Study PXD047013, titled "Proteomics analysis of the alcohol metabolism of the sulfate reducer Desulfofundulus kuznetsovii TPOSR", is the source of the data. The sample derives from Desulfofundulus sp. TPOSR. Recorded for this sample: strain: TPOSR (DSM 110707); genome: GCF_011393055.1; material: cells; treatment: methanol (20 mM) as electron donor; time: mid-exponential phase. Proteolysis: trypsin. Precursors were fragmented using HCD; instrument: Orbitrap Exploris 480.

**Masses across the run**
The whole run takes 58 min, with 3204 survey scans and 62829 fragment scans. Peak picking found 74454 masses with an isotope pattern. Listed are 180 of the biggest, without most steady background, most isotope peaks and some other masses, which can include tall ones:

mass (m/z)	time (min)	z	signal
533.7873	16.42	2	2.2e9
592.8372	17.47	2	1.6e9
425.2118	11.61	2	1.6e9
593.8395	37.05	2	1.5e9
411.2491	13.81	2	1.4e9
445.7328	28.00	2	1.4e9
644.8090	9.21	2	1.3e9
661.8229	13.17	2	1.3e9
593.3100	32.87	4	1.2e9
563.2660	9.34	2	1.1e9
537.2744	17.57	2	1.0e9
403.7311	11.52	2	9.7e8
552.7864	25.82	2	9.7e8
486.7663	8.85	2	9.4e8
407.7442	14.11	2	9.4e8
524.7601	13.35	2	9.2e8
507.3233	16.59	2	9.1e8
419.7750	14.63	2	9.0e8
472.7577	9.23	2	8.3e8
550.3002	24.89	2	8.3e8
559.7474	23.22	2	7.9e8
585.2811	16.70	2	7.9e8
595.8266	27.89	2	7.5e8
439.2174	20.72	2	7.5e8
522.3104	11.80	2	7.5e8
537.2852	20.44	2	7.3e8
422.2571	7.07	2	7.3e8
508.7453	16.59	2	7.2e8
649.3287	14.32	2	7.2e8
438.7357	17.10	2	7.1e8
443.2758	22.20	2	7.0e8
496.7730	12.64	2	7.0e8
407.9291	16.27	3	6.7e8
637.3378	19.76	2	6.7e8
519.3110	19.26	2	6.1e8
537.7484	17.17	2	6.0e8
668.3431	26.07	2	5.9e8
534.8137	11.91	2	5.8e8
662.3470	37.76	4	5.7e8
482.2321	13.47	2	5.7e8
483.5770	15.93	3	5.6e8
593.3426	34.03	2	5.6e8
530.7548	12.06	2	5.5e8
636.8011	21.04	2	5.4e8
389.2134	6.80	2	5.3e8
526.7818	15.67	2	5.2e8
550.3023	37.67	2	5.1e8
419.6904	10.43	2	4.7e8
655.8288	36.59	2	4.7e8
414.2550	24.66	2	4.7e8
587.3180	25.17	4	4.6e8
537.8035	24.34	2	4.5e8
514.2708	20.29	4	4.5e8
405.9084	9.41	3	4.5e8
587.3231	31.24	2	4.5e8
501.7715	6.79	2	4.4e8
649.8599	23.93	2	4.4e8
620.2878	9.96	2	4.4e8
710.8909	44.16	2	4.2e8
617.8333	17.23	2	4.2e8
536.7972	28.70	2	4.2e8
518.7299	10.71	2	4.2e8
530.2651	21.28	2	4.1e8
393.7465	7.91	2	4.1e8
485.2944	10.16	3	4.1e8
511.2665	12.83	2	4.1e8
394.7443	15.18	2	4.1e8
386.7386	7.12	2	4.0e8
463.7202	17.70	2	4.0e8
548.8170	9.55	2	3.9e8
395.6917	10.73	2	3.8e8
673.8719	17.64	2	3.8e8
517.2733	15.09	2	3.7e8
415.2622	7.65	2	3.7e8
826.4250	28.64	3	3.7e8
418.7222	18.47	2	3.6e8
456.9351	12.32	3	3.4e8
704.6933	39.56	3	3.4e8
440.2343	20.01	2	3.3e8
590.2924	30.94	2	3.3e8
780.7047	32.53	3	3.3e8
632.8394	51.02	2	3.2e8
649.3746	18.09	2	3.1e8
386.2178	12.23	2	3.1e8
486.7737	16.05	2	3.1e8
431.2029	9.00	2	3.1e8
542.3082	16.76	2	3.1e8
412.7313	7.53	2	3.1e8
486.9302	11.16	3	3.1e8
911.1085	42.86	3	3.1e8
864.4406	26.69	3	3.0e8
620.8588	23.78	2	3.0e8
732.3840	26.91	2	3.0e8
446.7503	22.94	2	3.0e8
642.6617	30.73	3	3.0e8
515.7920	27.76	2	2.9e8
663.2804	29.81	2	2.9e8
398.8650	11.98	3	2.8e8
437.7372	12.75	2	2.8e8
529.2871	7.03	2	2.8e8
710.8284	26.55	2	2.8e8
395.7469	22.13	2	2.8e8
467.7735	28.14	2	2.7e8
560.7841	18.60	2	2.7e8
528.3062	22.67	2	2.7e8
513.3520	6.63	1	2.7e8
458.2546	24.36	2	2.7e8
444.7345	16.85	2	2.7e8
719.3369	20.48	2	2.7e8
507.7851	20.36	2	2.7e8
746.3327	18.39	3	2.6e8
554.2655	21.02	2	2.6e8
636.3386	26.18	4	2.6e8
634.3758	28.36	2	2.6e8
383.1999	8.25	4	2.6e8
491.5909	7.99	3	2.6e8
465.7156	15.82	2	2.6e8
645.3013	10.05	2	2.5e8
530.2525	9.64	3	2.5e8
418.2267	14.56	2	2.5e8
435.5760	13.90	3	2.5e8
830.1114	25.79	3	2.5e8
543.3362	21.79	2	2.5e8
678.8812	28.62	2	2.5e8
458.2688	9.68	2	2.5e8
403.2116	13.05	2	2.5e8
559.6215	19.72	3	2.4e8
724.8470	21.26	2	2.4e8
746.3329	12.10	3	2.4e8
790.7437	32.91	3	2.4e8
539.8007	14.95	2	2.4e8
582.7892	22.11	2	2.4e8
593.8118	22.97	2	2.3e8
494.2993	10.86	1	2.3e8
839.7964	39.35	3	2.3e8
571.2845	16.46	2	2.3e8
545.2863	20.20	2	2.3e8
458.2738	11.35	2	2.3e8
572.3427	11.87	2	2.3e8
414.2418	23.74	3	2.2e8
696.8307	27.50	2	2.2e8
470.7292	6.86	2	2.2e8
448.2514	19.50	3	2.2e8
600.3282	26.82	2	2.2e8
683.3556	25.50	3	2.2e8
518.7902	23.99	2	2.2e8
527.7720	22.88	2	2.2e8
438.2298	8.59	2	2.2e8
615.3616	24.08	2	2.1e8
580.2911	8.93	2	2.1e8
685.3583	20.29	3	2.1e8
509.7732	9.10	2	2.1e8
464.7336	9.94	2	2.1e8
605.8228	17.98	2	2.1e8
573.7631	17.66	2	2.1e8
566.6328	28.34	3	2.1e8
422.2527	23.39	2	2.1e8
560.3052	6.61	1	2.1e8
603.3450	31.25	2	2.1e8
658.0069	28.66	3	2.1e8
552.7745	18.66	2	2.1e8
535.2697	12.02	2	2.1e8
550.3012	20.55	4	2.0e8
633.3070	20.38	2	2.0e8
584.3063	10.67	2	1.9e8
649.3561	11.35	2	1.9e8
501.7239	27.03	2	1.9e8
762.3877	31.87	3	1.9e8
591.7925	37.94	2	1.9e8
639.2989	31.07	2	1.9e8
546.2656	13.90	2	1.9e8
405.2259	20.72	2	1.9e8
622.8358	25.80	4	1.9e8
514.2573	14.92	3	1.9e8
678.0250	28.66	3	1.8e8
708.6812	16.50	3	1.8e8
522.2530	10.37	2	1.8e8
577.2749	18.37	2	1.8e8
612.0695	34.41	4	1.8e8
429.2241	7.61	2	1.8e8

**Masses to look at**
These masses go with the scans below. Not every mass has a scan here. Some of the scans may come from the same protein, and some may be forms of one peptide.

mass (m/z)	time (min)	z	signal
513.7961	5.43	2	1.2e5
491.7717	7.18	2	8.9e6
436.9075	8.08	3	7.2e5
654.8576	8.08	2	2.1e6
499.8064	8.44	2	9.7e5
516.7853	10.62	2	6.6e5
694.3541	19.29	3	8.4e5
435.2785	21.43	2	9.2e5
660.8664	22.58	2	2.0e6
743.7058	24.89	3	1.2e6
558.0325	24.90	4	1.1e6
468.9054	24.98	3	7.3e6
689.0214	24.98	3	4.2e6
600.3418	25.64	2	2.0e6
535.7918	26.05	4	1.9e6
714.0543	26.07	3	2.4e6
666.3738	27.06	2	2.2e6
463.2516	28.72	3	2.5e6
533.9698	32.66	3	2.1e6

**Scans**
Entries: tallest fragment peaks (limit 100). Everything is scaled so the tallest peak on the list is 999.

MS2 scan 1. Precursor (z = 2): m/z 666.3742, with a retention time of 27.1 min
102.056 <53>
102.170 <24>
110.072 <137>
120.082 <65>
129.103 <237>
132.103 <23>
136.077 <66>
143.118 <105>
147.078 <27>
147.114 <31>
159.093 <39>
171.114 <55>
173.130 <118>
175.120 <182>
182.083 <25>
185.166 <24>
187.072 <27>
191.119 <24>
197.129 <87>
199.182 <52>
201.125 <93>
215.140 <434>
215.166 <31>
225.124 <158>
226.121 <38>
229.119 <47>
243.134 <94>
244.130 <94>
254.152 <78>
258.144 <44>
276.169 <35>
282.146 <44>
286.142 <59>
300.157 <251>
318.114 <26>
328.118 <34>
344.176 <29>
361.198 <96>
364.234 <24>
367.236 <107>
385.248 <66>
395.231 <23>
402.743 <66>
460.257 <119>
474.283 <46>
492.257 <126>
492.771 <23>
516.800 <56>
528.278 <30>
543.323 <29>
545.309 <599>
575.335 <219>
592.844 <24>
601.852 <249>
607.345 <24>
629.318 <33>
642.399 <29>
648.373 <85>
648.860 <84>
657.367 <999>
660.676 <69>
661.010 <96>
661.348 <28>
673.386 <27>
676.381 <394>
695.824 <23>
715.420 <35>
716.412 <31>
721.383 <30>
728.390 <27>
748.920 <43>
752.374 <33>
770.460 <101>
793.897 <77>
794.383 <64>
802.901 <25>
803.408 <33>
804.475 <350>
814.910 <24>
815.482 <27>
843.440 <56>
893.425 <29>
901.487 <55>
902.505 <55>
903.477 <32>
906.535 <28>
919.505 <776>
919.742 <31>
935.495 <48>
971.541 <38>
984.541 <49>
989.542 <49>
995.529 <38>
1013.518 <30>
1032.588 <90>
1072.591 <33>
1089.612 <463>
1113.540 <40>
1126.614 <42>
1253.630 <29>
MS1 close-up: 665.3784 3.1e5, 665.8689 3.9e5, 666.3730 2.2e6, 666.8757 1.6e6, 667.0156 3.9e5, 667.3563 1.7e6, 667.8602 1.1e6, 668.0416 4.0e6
Proposed peptide: ELGIDKTTLWR
Confidence: 99%
From: PAS domain S-box-containing protein (SAMN02745219_02670, A0A1M6JQM9, Desulfofundulus thermosubterraneus)
Matched peaks:
* 175.12 = y1
* 361.20 = y2
* 474.28 = y3
* 575.34 = y4
* 676.38 = y5
* 804.48 = y6
* 402.74 = y6^2
* 919.51 = y7
* 460.26 = y7^2
* 1032.59 = y8
* 516.80 = y8^2
* 1089.61 = y9
* 545.31 = y9^2
* 601.85 = y10^2
* 243.13 = b2
* 300.16 = b3
* 971.54 = b9
* 344.18 = y2-17
* 901.49 = y7-18
* 1072.59 = y9-17
* 592.84 = y10-18^2
* 225.12 = b2-18
* 282.15 = b3-18
* 395.23 = b4-18
* 102.06 = a1
* 215.14 = a2
* 657.37 = precursor-18^2
* 143.12 = internal LG-28
* 171.11 = internal LG
* 201.13 = internal ID-28
* 229.12 = internal ID
* 244.13 = internal DK
* 286.14 = internal GID
* 159.09 = imm W

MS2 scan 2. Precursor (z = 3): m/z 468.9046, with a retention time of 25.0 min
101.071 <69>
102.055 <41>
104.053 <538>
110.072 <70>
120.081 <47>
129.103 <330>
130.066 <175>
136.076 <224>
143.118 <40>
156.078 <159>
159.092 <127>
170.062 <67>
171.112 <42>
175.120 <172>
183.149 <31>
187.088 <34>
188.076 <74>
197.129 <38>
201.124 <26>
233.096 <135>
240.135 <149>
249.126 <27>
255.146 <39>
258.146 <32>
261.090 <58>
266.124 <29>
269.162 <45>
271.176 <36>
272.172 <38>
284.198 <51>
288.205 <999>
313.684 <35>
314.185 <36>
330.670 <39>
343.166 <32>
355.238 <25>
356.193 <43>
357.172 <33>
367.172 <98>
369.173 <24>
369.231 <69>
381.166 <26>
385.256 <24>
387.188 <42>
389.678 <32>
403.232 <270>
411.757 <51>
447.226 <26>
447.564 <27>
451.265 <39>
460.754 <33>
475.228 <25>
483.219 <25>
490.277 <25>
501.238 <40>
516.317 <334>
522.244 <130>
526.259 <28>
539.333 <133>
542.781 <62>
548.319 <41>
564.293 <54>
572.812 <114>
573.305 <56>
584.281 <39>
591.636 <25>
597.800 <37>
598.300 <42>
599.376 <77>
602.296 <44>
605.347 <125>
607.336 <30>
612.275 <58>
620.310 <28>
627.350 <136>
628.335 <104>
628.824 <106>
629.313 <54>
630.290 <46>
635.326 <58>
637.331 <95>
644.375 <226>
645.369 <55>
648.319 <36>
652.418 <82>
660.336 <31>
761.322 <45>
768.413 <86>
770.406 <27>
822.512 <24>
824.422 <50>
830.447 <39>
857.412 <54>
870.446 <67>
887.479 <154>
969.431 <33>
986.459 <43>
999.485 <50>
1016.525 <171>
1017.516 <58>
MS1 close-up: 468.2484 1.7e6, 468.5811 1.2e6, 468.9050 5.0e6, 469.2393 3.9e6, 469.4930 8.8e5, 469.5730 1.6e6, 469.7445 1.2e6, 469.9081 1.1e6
Proposed peptide: MEKEGWQLDIR
Confidence: 99%
From: Type 1 glutamine amidotransferase (GFC01_14835, A0A6N7ITX9, Desulfofundulus thermobenzoicus)
Matched peaks:
* 175.12 = y1
* 288.21 = y2
* 403.23 = y3
* 516.32 = y4
* 644.38 = y5
* 830.45 = y6
* 887.48 = y7
* 1016.53 = y8
* 572.81 = y9^2
* 637.33 = y10^2
* 261.09 = b2
* 761.32 = b6
* 381.17 = b6^2
* 271.18 = y2-17
* 627.35 = y5-17
* 313.68 = y5-18^2
* 870.45 = y7-17
* 999.49 = y8-17
* 564.29 = y9-17^2
* 628.34 = y10-18^2
* 628.82 = y10-17^2
* 233.10 = a2
* 240.14 = internal EK-18
* 258.15 = internal EK
* 387.19 = internal EKE
* 101.07 = imm Q
* 102.06 = imm E
* 104.05 = imm M
* 159.09 = imm W

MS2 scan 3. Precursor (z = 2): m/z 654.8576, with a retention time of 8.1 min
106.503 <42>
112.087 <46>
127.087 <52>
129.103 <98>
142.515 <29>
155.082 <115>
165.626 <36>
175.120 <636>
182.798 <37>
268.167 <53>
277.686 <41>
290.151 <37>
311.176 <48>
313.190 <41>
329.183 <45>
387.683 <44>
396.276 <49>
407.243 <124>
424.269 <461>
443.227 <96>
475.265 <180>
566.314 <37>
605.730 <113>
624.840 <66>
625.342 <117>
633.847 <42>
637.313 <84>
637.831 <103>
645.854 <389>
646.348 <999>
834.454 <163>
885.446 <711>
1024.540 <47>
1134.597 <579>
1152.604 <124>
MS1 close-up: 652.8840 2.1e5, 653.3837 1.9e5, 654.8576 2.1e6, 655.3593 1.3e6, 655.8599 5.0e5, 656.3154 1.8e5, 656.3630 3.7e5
Proposed peptide: GPIRPPSEGKDR
Confidence: 99%
From: Radical SAM superfamily protein (SAMN02745219_00382, A0A1M6BBW2, Desulfofundulus thermosubterraneus)
Matched peaks:
* 175.12 = y1
* 290.15 = y2
* 475.27 = y4
* 885.45 = y8
* 443.23 = y8^2
* 155.08 = b2
* 268.17 = b3
* 424.27 = b4
* 834.45 = b8
* 1134.60 = b11
* 407.24 = b4-17
* 127.09 = a2
* 396.28 = a4
* 645.85 = precursor-18^2
* 646.35 = precursor-17^2
* 112.09 = imm R-17

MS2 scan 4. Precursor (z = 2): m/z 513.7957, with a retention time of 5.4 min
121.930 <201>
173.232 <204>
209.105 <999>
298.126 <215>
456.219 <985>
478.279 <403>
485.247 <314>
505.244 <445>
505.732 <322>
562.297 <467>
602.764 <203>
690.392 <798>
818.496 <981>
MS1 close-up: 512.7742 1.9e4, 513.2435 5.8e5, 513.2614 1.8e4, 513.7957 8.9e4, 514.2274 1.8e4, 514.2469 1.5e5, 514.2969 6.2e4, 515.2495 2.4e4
Proposed peptide: AHKKGVGSSR
Confidence: 90%
From: Large ribosomal subunit protein bL27 (rpmA, A0A6N7IR96, Desulfofundulus thermobenzoicus)
Matched peaks:
* 562.30 = y6
* 690.39 = y7
* 818.50 = y8
* 478.28 = y9^2
* 209.11 = b2

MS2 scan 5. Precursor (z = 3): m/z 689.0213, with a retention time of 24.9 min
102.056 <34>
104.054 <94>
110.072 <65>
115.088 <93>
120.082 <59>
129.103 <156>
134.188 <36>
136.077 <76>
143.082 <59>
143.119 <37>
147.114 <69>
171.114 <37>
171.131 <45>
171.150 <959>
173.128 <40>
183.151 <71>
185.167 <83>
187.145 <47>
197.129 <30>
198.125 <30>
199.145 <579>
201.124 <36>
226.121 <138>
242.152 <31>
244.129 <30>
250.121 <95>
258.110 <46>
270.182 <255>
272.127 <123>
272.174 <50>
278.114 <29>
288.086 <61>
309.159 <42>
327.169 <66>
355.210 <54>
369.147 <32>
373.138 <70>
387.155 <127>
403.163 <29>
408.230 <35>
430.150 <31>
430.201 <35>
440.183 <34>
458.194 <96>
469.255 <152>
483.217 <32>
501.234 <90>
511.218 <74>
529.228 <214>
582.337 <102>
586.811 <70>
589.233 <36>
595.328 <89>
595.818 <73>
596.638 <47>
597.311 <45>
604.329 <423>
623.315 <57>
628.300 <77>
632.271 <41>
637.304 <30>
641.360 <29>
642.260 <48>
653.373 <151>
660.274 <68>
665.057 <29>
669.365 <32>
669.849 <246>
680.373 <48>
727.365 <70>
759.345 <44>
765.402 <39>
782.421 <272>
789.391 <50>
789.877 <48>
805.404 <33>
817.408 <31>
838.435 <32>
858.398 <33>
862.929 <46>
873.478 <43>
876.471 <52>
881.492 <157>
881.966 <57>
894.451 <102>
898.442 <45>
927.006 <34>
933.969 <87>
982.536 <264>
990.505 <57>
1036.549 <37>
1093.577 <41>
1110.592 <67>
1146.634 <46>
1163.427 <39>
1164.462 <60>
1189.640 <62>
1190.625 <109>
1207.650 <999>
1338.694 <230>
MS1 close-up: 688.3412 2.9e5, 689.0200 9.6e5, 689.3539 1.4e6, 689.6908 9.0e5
Proposed peptide: VVAADDGVMPQTVEAINHAK
Confidence: 99%
From: Translation initiation factor IF-2 (infB, A0A1M6B4N7, Desulfofundulus thermosubterraneus)
Matched peaks:
* 147.11 = y1
* 355.21 = y3
* 469.26 = y4
* 582.34 = y5
* 653.37 = y6
* 782.42 = y7
* 881.49 = y8
* 982.54 = y9
* 1110.59 = y10
* 1207.65 = y11
* 604.33 = y11^2
* 1338.69 = y12
* 669.85 = y12^2
* 805.40 = y15^2
* 862.93 = y16^2
* 898.44 = y17^2
* 933.97 = y18^2
* 199.15 = b2
* 270.18 = b3
* 628.30 = b7
* 727.37 = b8
* 858.40 = b9
* 129.10 = y1-18
* 201.12 = y2-17
* 765.40 = y7-17
* 1093.58 = y10-17
* 1189.64 = y11-18
* 1190.63 = y11-17
* 595.33 = y11-18^2
* 595.82 = y11-17^2
* 171.15 = a2
* 115.09 = internal AA-28
* 143.08 = internal AA
* 143.12 = internal VA-28
* 171.11 = internal VA
* 198.13 = internal PQ-28
* 226.12 = internal PQ
* 242.15 = internal VAA
* 258.11 = internal AAD
* 272.13 = internal DGV
* 288.09 = internal DDG
* 309.16 = internal PQT-18
* 327.17 = internal PQT
* 373.14 = internal AADD
* 387.16 = internal DDGV
* 102.06 = imm E
* 104.05 = imm M
* 110.07 = imm H

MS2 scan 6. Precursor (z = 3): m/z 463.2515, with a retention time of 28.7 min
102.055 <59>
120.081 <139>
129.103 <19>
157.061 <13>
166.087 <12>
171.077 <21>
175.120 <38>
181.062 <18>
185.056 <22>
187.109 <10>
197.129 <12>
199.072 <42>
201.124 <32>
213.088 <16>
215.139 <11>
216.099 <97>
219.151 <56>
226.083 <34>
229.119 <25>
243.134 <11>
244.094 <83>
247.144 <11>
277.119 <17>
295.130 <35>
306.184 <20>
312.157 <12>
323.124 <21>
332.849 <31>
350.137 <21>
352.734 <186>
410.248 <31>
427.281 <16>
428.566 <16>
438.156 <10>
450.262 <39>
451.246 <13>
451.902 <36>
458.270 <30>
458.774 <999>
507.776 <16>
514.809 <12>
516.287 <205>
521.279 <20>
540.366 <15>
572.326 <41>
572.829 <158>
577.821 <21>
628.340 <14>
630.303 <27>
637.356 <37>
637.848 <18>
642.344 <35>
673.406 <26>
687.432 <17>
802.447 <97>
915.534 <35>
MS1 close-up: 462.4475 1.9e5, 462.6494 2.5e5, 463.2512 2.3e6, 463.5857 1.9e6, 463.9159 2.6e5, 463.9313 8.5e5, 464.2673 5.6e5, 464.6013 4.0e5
Proposed peptide: NEIDPDFIRLR
Confidence: 99%
From: Radical SAM superfamily protein (SAMN02745219_00382, A0A1M6BBW2, Desulfofundulus thermosubterraneus)
Matched peaks:
* 175.12 = y1
* 352.73 = y5^2
* 410.25 = y6^2
* 458.77 = y7^2
* 516.29 = y8^2
* 572.83 = y9^2
* 637.36 = y10^2
* 244.09 = b2
* 427.28 = y3-17
* 540.37 = y4-17
* 687.43 = y5-17
* 450.26 = y7-17^2
* 507.78 = y8-17^2
* 628.34 = y10-18^2
* 226.08 = b2-18
* 216.10 = a2
* 201.12 = internal ID-28
* 213.09 = internal DP
* 215.14 = internal EI-28
* 229.12 = internal ID
* 243.13 = internal EI
* 102.06 = imm E
* 120.08 = imm F

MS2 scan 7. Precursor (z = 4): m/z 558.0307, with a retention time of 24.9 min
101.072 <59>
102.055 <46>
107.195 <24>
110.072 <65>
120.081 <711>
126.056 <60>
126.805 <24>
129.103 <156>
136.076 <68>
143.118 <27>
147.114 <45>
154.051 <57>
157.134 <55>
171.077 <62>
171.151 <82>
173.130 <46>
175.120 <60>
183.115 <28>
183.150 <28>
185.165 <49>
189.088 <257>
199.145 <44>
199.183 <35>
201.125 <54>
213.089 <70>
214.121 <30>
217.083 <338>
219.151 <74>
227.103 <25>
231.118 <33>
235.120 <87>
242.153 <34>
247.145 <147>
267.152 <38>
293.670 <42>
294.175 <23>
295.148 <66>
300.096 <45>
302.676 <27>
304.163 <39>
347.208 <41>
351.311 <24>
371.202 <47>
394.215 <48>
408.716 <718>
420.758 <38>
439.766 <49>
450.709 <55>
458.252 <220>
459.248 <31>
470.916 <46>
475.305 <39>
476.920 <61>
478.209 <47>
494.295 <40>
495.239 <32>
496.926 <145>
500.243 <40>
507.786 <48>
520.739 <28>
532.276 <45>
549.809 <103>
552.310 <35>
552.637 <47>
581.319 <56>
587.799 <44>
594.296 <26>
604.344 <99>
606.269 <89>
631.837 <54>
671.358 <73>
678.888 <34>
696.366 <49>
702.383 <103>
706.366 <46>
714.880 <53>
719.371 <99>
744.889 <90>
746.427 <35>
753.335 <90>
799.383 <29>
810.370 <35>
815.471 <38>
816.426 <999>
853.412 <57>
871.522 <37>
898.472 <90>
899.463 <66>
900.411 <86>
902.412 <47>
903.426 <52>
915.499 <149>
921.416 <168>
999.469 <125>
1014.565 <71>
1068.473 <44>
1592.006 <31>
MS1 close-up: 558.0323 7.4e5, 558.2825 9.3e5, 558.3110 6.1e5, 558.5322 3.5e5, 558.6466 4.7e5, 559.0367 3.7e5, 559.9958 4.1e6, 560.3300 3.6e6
Proposed peptide: SEVPHAGDQFFVVPDEKTAR
Confidence: 99%
From: Translation initiation factor IF-2 (infB, A0A1M6B4N7, Desulfofundulus thermosubterraneus)
Matched peaks:
* 175.12 = y1
* 347.21 = y3
* 475.31 = y4
* 604.34 = y5
* 302.68 = y5^2
* 719.37 = y6
* 816.43 = y7
* 408.72 = y7^2
* 915.50 = y8
* 458.25 = y8^2
* 1014.57 = y9
* 507.79 = y9^2
* 581.32 = y10^2
* 217.08 = b2
* 921.42 = b9
* 1068.47 = b10
* 293.67 = y5-18^2
* 898.47 = y8-17
* 189.09 = a2
* 171.15 = internal VV-28
* 199.15 = internal VV
* 213.09 = internal PD
* 219.15 = internal FV-28
* 235.12 = internal PH
* 247.15 = internal FV
* 267.15 = internal FF-28
* 295.15 = internal FF
* 394.22 = internal FFV
* 478.21 = internal PHAGD
* 606.27 = internal PHAGDQ
* 101.07 = imm Q
* 102.06 = imm E
* 110.07 = imm H
* 120.08 = imm F

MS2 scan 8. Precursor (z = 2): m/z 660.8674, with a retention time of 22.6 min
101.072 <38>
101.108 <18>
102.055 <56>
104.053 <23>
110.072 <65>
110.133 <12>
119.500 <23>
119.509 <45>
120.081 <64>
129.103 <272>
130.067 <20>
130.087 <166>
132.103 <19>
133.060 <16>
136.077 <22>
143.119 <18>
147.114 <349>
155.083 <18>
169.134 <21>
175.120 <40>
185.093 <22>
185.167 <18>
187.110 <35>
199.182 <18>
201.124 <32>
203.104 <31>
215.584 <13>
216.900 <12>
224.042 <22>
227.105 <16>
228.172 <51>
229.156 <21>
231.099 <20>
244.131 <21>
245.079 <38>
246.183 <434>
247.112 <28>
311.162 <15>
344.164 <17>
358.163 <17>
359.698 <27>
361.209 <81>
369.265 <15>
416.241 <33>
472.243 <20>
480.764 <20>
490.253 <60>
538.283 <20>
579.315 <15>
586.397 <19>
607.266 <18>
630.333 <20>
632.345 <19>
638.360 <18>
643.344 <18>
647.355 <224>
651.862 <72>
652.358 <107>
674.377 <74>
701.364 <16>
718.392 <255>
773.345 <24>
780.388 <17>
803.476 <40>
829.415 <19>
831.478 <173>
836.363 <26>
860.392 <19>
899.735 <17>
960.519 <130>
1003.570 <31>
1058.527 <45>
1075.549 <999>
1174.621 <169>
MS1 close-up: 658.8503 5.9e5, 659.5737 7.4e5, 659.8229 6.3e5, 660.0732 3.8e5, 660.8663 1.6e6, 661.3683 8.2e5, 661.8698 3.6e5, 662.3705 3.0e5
Proposed peptide: RVIYDAIEDVK
Confidence: 99%
From: Translation initiation factor IF-2 (infB, A0A1M6B4N7, Desulfofundulus thermosubterraneus)
Matched peaks:
* 147.11 = y1
* 246.18 = y2
* 361.21 = y3
* 490.25 = y4
* 674.38 = y6
* 369.27 = b3
* 647.36 = b5
* 718.39 = b6
* 359.70 = b6^2
* 831.48 = b7
* 416.24 = b7^2
* 960.52 = b8
* 480.76 = b8^2
* 1075.55 = b9
* 538.28 = b9^2
* 1174.62 = b10
* 129.10 = y1-18
* 130.09 = y1-17
* 228.17 = y2-18
* 229.16 = y2-17
* 472.24 = y4-18
* 630.33 = b5-17
* 701.36 = b6-17
* 1058.53 = b9-17
* 651.86 = precursor-18^2
* 652.36 = precursor-17^2
* 245.08 = internal ED
* 358.16 = internal IED
* 101.11 = imm K
* 102.06 = imm E
* 136.08 = imm Y

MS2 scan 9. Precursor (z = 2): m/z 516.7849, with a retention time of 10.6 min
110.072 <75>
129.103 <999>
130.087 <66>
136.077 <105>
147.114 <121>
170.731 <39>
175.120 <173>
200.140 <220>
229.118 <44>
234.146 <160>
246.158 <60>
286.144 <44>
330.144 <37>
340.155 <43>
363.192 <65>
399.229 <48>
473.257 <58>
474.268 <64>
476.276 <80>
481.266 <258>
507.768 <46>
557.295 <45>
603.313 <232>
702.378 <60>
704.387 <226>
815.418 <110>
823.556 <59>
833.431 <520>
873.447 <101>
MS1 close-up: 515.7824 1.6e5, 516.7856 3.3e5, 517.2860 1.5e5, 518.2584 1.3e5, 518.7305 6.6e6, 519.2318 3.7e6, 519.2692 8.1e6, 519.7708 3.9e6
Proposed peptide: AKELDIESK
Confidence: 99%
From: Translation initiation factor IF-2 (infB, A0A1M6B4N7, Desulfofundulus thermosubterraneus)
Matched peaks:
* 147.11 = y1
* 234.15 = y2
* 363.19 = y3
* 476.28 = y4
* 704.39 = y6
* 833.43 = y7
* 481.27 = y8^2
* 200.14 = b2
* 557.30 = b5
* 129.10 = y1-18
* 130.09 = y1-17
* 815.42 = y7-18
* 229.12 = internal LD

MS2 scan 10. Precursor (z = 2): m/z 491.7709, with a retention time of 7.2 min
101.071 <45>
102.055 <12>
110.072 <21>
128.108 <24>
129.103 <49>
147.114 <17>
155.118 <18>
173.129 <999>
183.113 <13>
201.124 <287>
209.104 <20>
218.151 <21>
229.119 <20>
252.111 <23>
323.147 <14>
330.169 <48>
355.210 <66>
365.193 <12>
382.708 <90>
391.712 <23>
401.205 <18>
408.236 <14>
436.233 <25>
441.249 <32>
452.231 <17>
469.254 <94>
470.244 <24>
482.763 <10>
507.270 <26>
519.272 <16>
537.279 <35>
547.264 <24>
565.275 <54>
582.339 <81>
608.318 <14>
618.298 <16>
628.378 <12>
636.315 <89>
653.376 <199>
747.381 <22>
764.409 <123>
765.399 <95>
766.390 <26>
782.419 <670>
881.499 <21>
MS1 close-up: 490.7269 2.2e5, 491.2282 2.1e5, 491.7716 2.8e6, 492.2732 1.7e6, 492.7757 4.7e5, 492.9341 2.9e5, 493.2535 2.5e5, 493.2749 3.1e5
Compared with scan 5, this peptide measures about 1082.51 Da lighter. The peaks in common include that scan's y1, y3, y4, y5, y6 and y7.
Proposed peptide: TVEAINHAK
Confidence: 99%
From: Translation initiation factor IF-2 (infB, A0A1M6B4N7, Desulfofundulus thermosubterraneus)
Matched peaks:
* 147.11 = y1
* 218.15 = y2
* 355.21 = y3
* 469.25 = y4
* 582.34 = y5
* 653.38 = y6
* 782.42 = y7
* 391.71 = y7^2
* 441.25 = y8^2
* 201.12 = b2
* 330.17 = b3
* 401.21 = b4
* 765.40 = b7
* 129.10 = y1-18
* 452.23 = y4-17
* 764.41 = y7-18
* 382.71 = y7-18^2
* 183.11 = b2-18
* 747.38 = b7-18
* 173.13 = a2
* 482.76 = precursor-18^2
* 209.10 = internal HA
* 229.12 = internal VE
* 252.11 = internal NH
* 323.15 = internal NHA
* 365.19 = internal INH
* 436.23 = internal AINH
* 102.06 = imm E
* 110.07 = imm H

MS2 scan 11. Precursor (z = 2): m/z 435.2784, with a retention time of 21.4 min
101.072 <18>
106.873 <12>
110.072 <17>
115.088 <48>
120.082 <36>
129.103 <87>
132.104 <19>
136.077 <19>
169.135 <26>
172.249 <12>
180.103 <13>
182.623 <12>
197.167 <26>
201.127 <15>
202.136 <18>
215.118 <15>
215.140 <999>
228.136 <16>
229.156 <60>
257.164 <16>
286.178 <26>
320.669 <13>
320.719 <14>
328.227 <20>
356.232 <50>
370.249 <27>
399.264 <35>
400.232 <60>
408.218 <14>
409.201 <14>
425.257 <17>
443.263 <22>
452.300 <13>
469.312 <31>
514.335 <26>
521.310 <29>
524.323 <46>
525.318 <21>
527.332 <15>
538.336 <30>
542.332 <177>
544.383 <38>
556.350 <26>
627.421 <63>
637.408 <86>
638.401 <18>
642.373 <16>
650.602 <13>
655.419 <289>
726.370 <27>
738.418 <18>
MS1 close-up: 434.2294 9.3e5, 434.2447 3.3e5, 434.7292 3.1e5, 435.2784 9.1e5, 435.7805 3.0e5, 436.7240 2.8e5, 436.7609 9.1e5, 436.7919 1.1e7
Proposed peptide: KQVSVIPV
Confidence: 98%
From: Large ribosomal subunit protein bL27 (rpmA, A0A6N7IR96, Desulfofundulus thermobenzoicus)
Matched peaks:
* 215.14 = y2
* 328.23 = y3
* 514.34 = y5
* 257.16 = b2
* 356.23 = b3
* 443.26 = b4
* 542.33 = b5
* 655.42 = b6
* 425.26 = b4-18
* 524.32 = b5-18
* 637.41 = b6-18
* 638.40 = b6-17
* 627.42 = a6
* 228.14 = internal QV
* 286.18 = internal VSV
* 399.26 = internal VSVI
* 101.07 = imm Q

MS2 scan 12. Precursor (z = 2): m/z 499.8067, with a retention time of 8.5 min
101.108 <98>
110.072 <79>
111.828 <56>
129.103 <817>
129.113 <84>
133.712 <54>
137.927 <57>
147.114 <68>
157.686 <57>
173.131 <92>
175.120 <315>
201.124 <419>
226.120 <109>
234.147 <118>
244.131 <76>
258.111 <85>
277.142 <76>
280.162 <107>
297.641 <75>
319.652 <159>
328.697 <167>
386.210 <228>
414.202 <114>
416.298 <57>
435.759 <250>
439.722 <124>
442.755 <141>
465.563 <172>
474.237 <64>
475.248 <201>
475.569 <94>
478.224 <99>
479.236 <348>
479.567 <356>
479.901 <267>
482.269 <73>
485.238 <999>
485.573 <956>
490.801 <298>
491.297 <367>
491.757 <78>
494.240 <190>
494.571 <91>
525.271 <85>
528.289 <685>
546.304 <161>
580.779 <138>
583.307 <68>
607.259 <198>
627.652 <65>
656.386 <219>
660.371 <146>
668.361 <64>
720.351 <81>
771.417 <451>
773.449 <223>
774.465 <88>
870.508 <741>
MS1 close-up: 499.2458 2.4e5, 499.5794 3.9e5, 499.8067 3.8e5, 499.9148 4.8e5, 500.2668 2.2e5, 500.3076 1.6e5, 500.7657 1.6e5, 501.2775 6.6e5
Proposed peptide: KPLEDLKR
Confidence: 95%
From: Radical SAM superfamily protein (SAMN02745219_00382, A0A1M6BBW2, Desulfofundulus thermosubterraneus)
Matched peaks:
* 175.12 = y1
* 416.30 = y3
* 660.37 = y5
* 773.45 = y6
* 870.51 = y7
* 435.76 = y7^2
* 583.31 = b5
* 101.11 = a1
* 490.80 = precursor-18^2
* 491.30 = precursor-17^2
* 129.11 = imm R

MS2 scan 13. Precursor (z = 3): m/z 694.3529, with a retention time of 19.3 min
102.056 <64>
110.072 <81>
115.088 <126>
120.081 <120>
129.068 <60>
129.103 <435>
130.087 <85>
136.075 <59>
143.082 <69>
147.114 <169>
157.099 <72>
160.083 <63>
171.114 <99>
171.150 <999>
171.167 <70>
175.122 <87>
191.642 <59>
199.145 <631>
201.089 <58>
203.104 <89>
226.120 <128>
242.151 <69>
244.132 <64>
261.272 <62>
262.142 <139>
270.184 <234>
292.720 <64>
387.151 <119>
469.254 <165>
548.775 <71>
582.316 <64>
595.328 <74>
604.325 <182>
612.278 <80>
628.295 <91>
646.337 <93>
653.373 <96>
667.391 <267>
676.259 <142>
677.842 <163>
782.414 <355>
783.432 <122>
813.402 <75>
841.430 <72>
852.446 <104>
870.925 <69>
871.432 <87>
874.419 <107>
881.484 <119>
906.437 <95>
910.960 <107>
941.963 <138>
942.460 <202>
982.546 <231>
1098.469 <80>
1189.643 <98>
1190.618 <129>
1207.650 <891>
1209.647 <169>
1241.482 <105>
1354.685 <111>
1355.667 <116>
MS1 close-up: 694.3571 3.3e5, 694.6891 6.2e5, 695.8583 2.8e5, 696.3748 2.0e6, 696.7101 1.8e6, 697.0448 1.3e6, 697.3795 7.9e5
Relative to scan 5, this peptide measures about 15.99 Da heavier. The peaks in common include that scan's y1, y4, y6, y7, y8, y9, y11 and y11^2. Moved by the same mass, divided by the ion's charge: scan 5's y12 to 1354.69, y12^2 to 677.84, y15^2 to 813.40, y16^2 to 870.93, y17^2 to 906.44.
Proposed peptide: VVAADDGVM[+15.9949]PQTVEAINHAK
Confidence: 99%
From: Translation initiation factor IF-2 (infB, A0A1M6B4N7, Desulfofundulus thermosubterraneus)
Matched peaks:
* 147.11 = y1
* 469.25 = y4
* 653.37 = y6
* 782.41 = y7
* 881.48 = y8
* 982.55 = y9
* 1207.65 = y11
* 604.33 = y11^2
* 1354.69 = y12
* 677.84 = y12^2
* 813.40 = y15^2
* 870.93 = y16^2
* 906.44 = y17^2
* 941.96 = y18^2
* 199.15 = b2
* 270.18 = b3
* 628.30 = b7
* 129.10 = y1-18
* 130.09 = y1-17
* 1189.64 = y11-18
* 1190.62 = y11-17
* 595.33 = y11-18^2
* 171.15 = a2
* 115.09 = internal AA-28
* 143.08 = internal AA
* 157.10 = internal GV
* 171.11 = internal VA
* 201.09 = internal EA
* 226.12 = internal PQ
* 242.15 = internal VAA
* 387.15 = internal DDGV
* 102.06 = imm E
* 110.07 = imm H
* 871.43 = y16^2 isotope
* 942.46 = y18^2 isotope

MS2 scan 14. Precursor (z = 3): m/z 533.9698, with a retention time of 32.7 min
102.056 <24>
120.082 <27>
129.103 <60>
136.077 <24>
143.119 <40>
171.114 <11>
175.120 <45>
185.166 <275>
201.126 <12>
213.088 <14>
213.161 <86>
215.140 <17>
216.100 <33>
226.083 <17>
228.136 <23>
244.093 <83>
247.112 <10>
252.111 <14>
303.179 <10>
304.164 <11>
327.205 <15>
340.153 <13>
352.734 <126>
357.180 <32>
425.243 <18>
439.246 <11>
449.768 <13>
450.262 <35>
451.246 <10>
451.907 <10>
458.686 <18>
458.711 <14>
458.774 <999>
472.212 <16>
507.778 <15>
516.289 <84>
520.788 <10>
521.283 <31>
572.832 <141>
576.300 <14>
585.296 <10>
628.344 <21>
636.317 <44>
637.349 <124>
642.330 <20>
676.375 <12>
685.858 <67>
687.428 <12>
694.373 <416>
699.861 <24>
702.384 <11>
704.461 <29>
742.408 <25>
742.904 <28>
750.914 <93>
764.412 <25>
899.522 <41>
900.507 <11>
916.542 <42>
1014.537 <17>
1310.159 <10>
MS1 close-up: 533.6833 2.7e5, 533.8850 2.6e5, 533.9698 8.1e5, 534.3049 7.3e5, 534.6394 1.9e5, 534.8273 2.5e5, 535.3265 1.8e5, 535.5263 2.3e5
Compared with scan 6, the neutral mass is about 212.15 Da heavier. Shared peaks include scan 6's y1, y5^2, y7^2, y8^2, y9^2 and y10^2.
Proposed peptide: VLNEIDPDFIRLR
Confidence: 99%
From: Radical SAM superfamily protein (SAMN02745219_00382, A0A1M6BBW2, Desulfofundulus thermosubterraneus)
Matched peaks:
* 175.12 = y1
* 704.46 = y5
* 352.73 = y5^2
* 916.54 = y7
* 458.77 = y7^2
* 516.29 = y8^2
* 572.83 = y9^2
* 637.35 = y10^2
* 694.37 = y11^2
* 750.91 = y12^2
* 213.16 = b2
* 327.21 = b3
* 687.43 = y5-17
* 899.52 = y7-17
* 449.77 = y7-18^2
* 450.26 = y7-17^2
* 1014.54 = y8-17
* 507.78 = y8-17^2
* 628.34 = y10-18^2
* 685.86 = y11-17^2
* 742.41 = y12-17^2
* 185.17 = a2
* 213.09 = internal DP
* 216.10 = internal NE-28
* 226.08 = internal NE-18
* 228.14 = internal LN
* 244.09 = internal NE
* 357.18 = internal LNE
* 102.06 = imm E
* 120.08 = imm F
* 742.90 = y12-17^2 isotope

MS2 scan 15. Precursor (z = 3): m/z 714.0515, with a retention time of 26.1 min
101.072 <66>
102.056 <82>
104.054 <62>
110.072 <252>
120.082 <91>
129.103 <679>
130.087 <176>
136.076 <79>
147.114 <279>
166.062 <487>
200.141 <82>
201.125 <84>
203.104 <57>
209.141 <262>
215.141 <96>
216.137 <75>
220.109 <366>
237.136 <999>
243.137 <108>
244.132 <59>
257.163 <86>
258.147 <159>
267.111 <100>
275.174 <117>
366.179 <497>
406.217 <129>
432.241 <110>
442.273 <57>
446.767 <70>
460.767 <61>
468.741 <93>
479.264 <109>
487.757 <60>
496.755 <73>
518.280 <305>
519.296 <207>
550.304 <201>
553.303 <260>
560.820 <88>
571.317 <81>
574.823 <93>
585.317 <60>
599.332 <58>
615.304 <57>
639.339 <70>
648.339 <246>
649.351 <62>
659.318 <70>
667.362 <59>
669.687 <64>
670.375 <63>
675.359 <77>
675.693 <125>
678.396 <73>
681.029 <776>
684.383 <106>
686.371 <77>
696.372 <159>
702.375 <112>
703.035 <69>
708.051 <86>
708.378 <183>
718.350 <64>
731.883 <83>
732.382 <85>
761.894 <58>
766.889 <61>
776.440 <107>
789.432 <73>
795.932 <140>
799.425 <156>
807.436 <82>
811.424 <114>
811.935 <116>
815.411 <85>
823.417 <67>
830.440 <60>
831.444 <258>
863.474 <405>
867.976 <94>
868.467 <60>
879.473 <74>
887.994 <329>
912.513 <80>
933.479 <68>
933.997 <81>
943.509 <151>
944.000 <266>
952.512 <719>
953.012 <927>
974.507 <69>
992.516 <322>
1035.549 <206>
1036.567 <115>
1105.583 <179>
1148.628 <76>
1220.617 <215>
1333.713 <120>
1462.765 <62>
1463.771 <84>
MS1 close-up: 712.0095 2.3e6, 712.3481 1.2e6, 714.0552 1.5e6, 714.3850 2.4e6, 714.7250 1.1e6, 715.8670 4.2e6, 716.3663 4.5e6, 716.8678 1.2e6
Proposed peptide: VHELAKELDIESKELMQK
Confidence: 99%
From: Translation initiation factor IF-2 (infB, A0A1M6B4N7, Desulfofundulus thermosubterraneus)
Matched peaks:
* 147.11 = y1
* 275.17 = y2
* 406.22 = y3
* 519.30 = y4
* 648.34 = y5
* 776.44 = y6
* 863.47 = y7
* 432.24 = y7^2
* 992.52 = y8
* 496.76 = y8^2
* 1105.58 = y9
* 553.30 = y9^2
* 1220.62 = y10
* 1333.71 = y11
* 667.36 = y11^2
* 1462.77 = y12
* 731.88 = y12^2
* 795.93 = y13^2
* 831.44 = y14^2
* 887.99 = y15^2
* 952.51 = y16^2
* 681.03 = y17^3
* 237.14 = b2
* 366.18 = b3
* 479.26 = b4
* 550.30 = b5
* 678.40 = b6
* 807.44 = b7
* 460.77 = b8^2
* 1035.55 = b9
* 518.28 = b9^2
* 1148.63 = b10
* 574.82 = b10^2
* 639.34 = b11^2
* 811.42 = b14^2
* 867.98 = b15^2
* 933.48 = b16^2
* 129.10 = y1-18
* 130.09 = y1-17
* 257.16 = y2-18
* 258.15 = y2-17
* 974.51 = y8-18
* 487.76 = y8-18^2
* 879.47 = y15-17^2
* 943.51 = y16-18^2
* 944.00 = y16-17^2
* 789.43 = b7-18
* 209.14 = a2
* 708.05 = precursor-18^3
* 708.38 = precursor-17^3
* 200.14 = internal AK
* 215.14 = internal EL-28
* 216.14 = internal SK
* 243.14 = internal EL
* 267.11 = internal HE
* 101.07 = imm Q
* 102.06 = imm E
* 104.05 = imm M
* 110.07 = imm H
* 732.38 = y12^2 isotope
* 953.01 = y16^2 isotope
* 1463.77 = y12 isotope

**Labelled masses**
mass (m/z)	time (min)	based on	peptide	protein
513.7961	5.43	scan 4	AHKKGVGSSR	rpmA
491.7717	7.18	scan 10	TVEAINHAK	infB
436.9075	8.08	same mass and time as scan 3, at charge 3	GPIRPPSEGKDR	Radical SAM superfamily protein (A0A1M6BBW2)
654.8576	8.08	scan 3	GPIRPPSEGKDR	Radical SAM superfamily protein (A0A1M6BBW2)
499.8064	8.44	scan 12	KPLEDLKR	Radical SAM superfamily protein (A0A1M6BBW2)
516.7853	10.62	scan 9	AKELDIESK	infB
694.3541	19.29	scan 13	VVAADDGVM[+15.9949]PQTVEAINHAK	infB
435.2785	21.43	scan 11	KQVSVIPV	rpmA
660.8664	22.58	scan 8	RVIYDAIEDVK	infB
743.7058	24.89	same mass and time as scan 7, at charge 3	SEVPHAGDQFFVVPDEKTAR	infB
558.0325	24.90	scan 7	SEVPHAGDQFFVVPDEKTAR	infB
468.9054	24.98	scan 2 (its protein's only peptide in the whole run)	MEKEGWQLDIR	Type 1 glutamine amidotransferase (A0A6N7ITX9) (rests on one peptide)
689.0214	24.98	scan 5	VVAADDGVMPQTVEAINHAK	infB
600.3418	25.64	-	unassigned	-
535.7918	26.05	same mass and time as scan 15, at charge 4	VHELAKELDIESKELMQK	infB
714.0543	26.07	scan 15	VHELAKELDIESKELMQK	infB
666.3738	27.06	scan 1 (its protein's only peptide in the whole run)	ELGIDKTTLWR	PAS domain S-box-containing protein (A0A1M6JQM9) (rests on one peptide)
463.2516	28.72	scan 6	NEIDPDFIRLR	Radical SAM superfamily protein (A0A1M6BBW2)
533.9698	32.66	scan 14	VLNEIDPDFIRLR	Radical SAM superfamily protein (A0A1M6BBW2)

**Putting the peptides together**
- Scans 3, 6, 12 and 14: 4 peptides of Radical SAM superfamily protein (SAMN02745219_00382, A0A1M6BBW2, Desulfofundulus thermosubterraneus). These scans cover residues 16-27, 179-186 and 257-269 of its 408 residues.
- Scans 4 and 11: 2 peptides of Large ribosomal subunit protein bL27 (rpmA, A0A6N7IR96, Desulfofundulus thermobenzoicus). These scans cover residues 2-11 and 77-84 of its 88 residues.
- Scans 5, 7, 8, 9, 10, 13 and 15: 6 peptides of Translation initiation factor IF-2 (infB, A0A1M6B4N7, Desulfofundulus thermosubterraneus). These scans cover residues 6-23, 428-447, 592-611 and 730-740 of its 851 residues.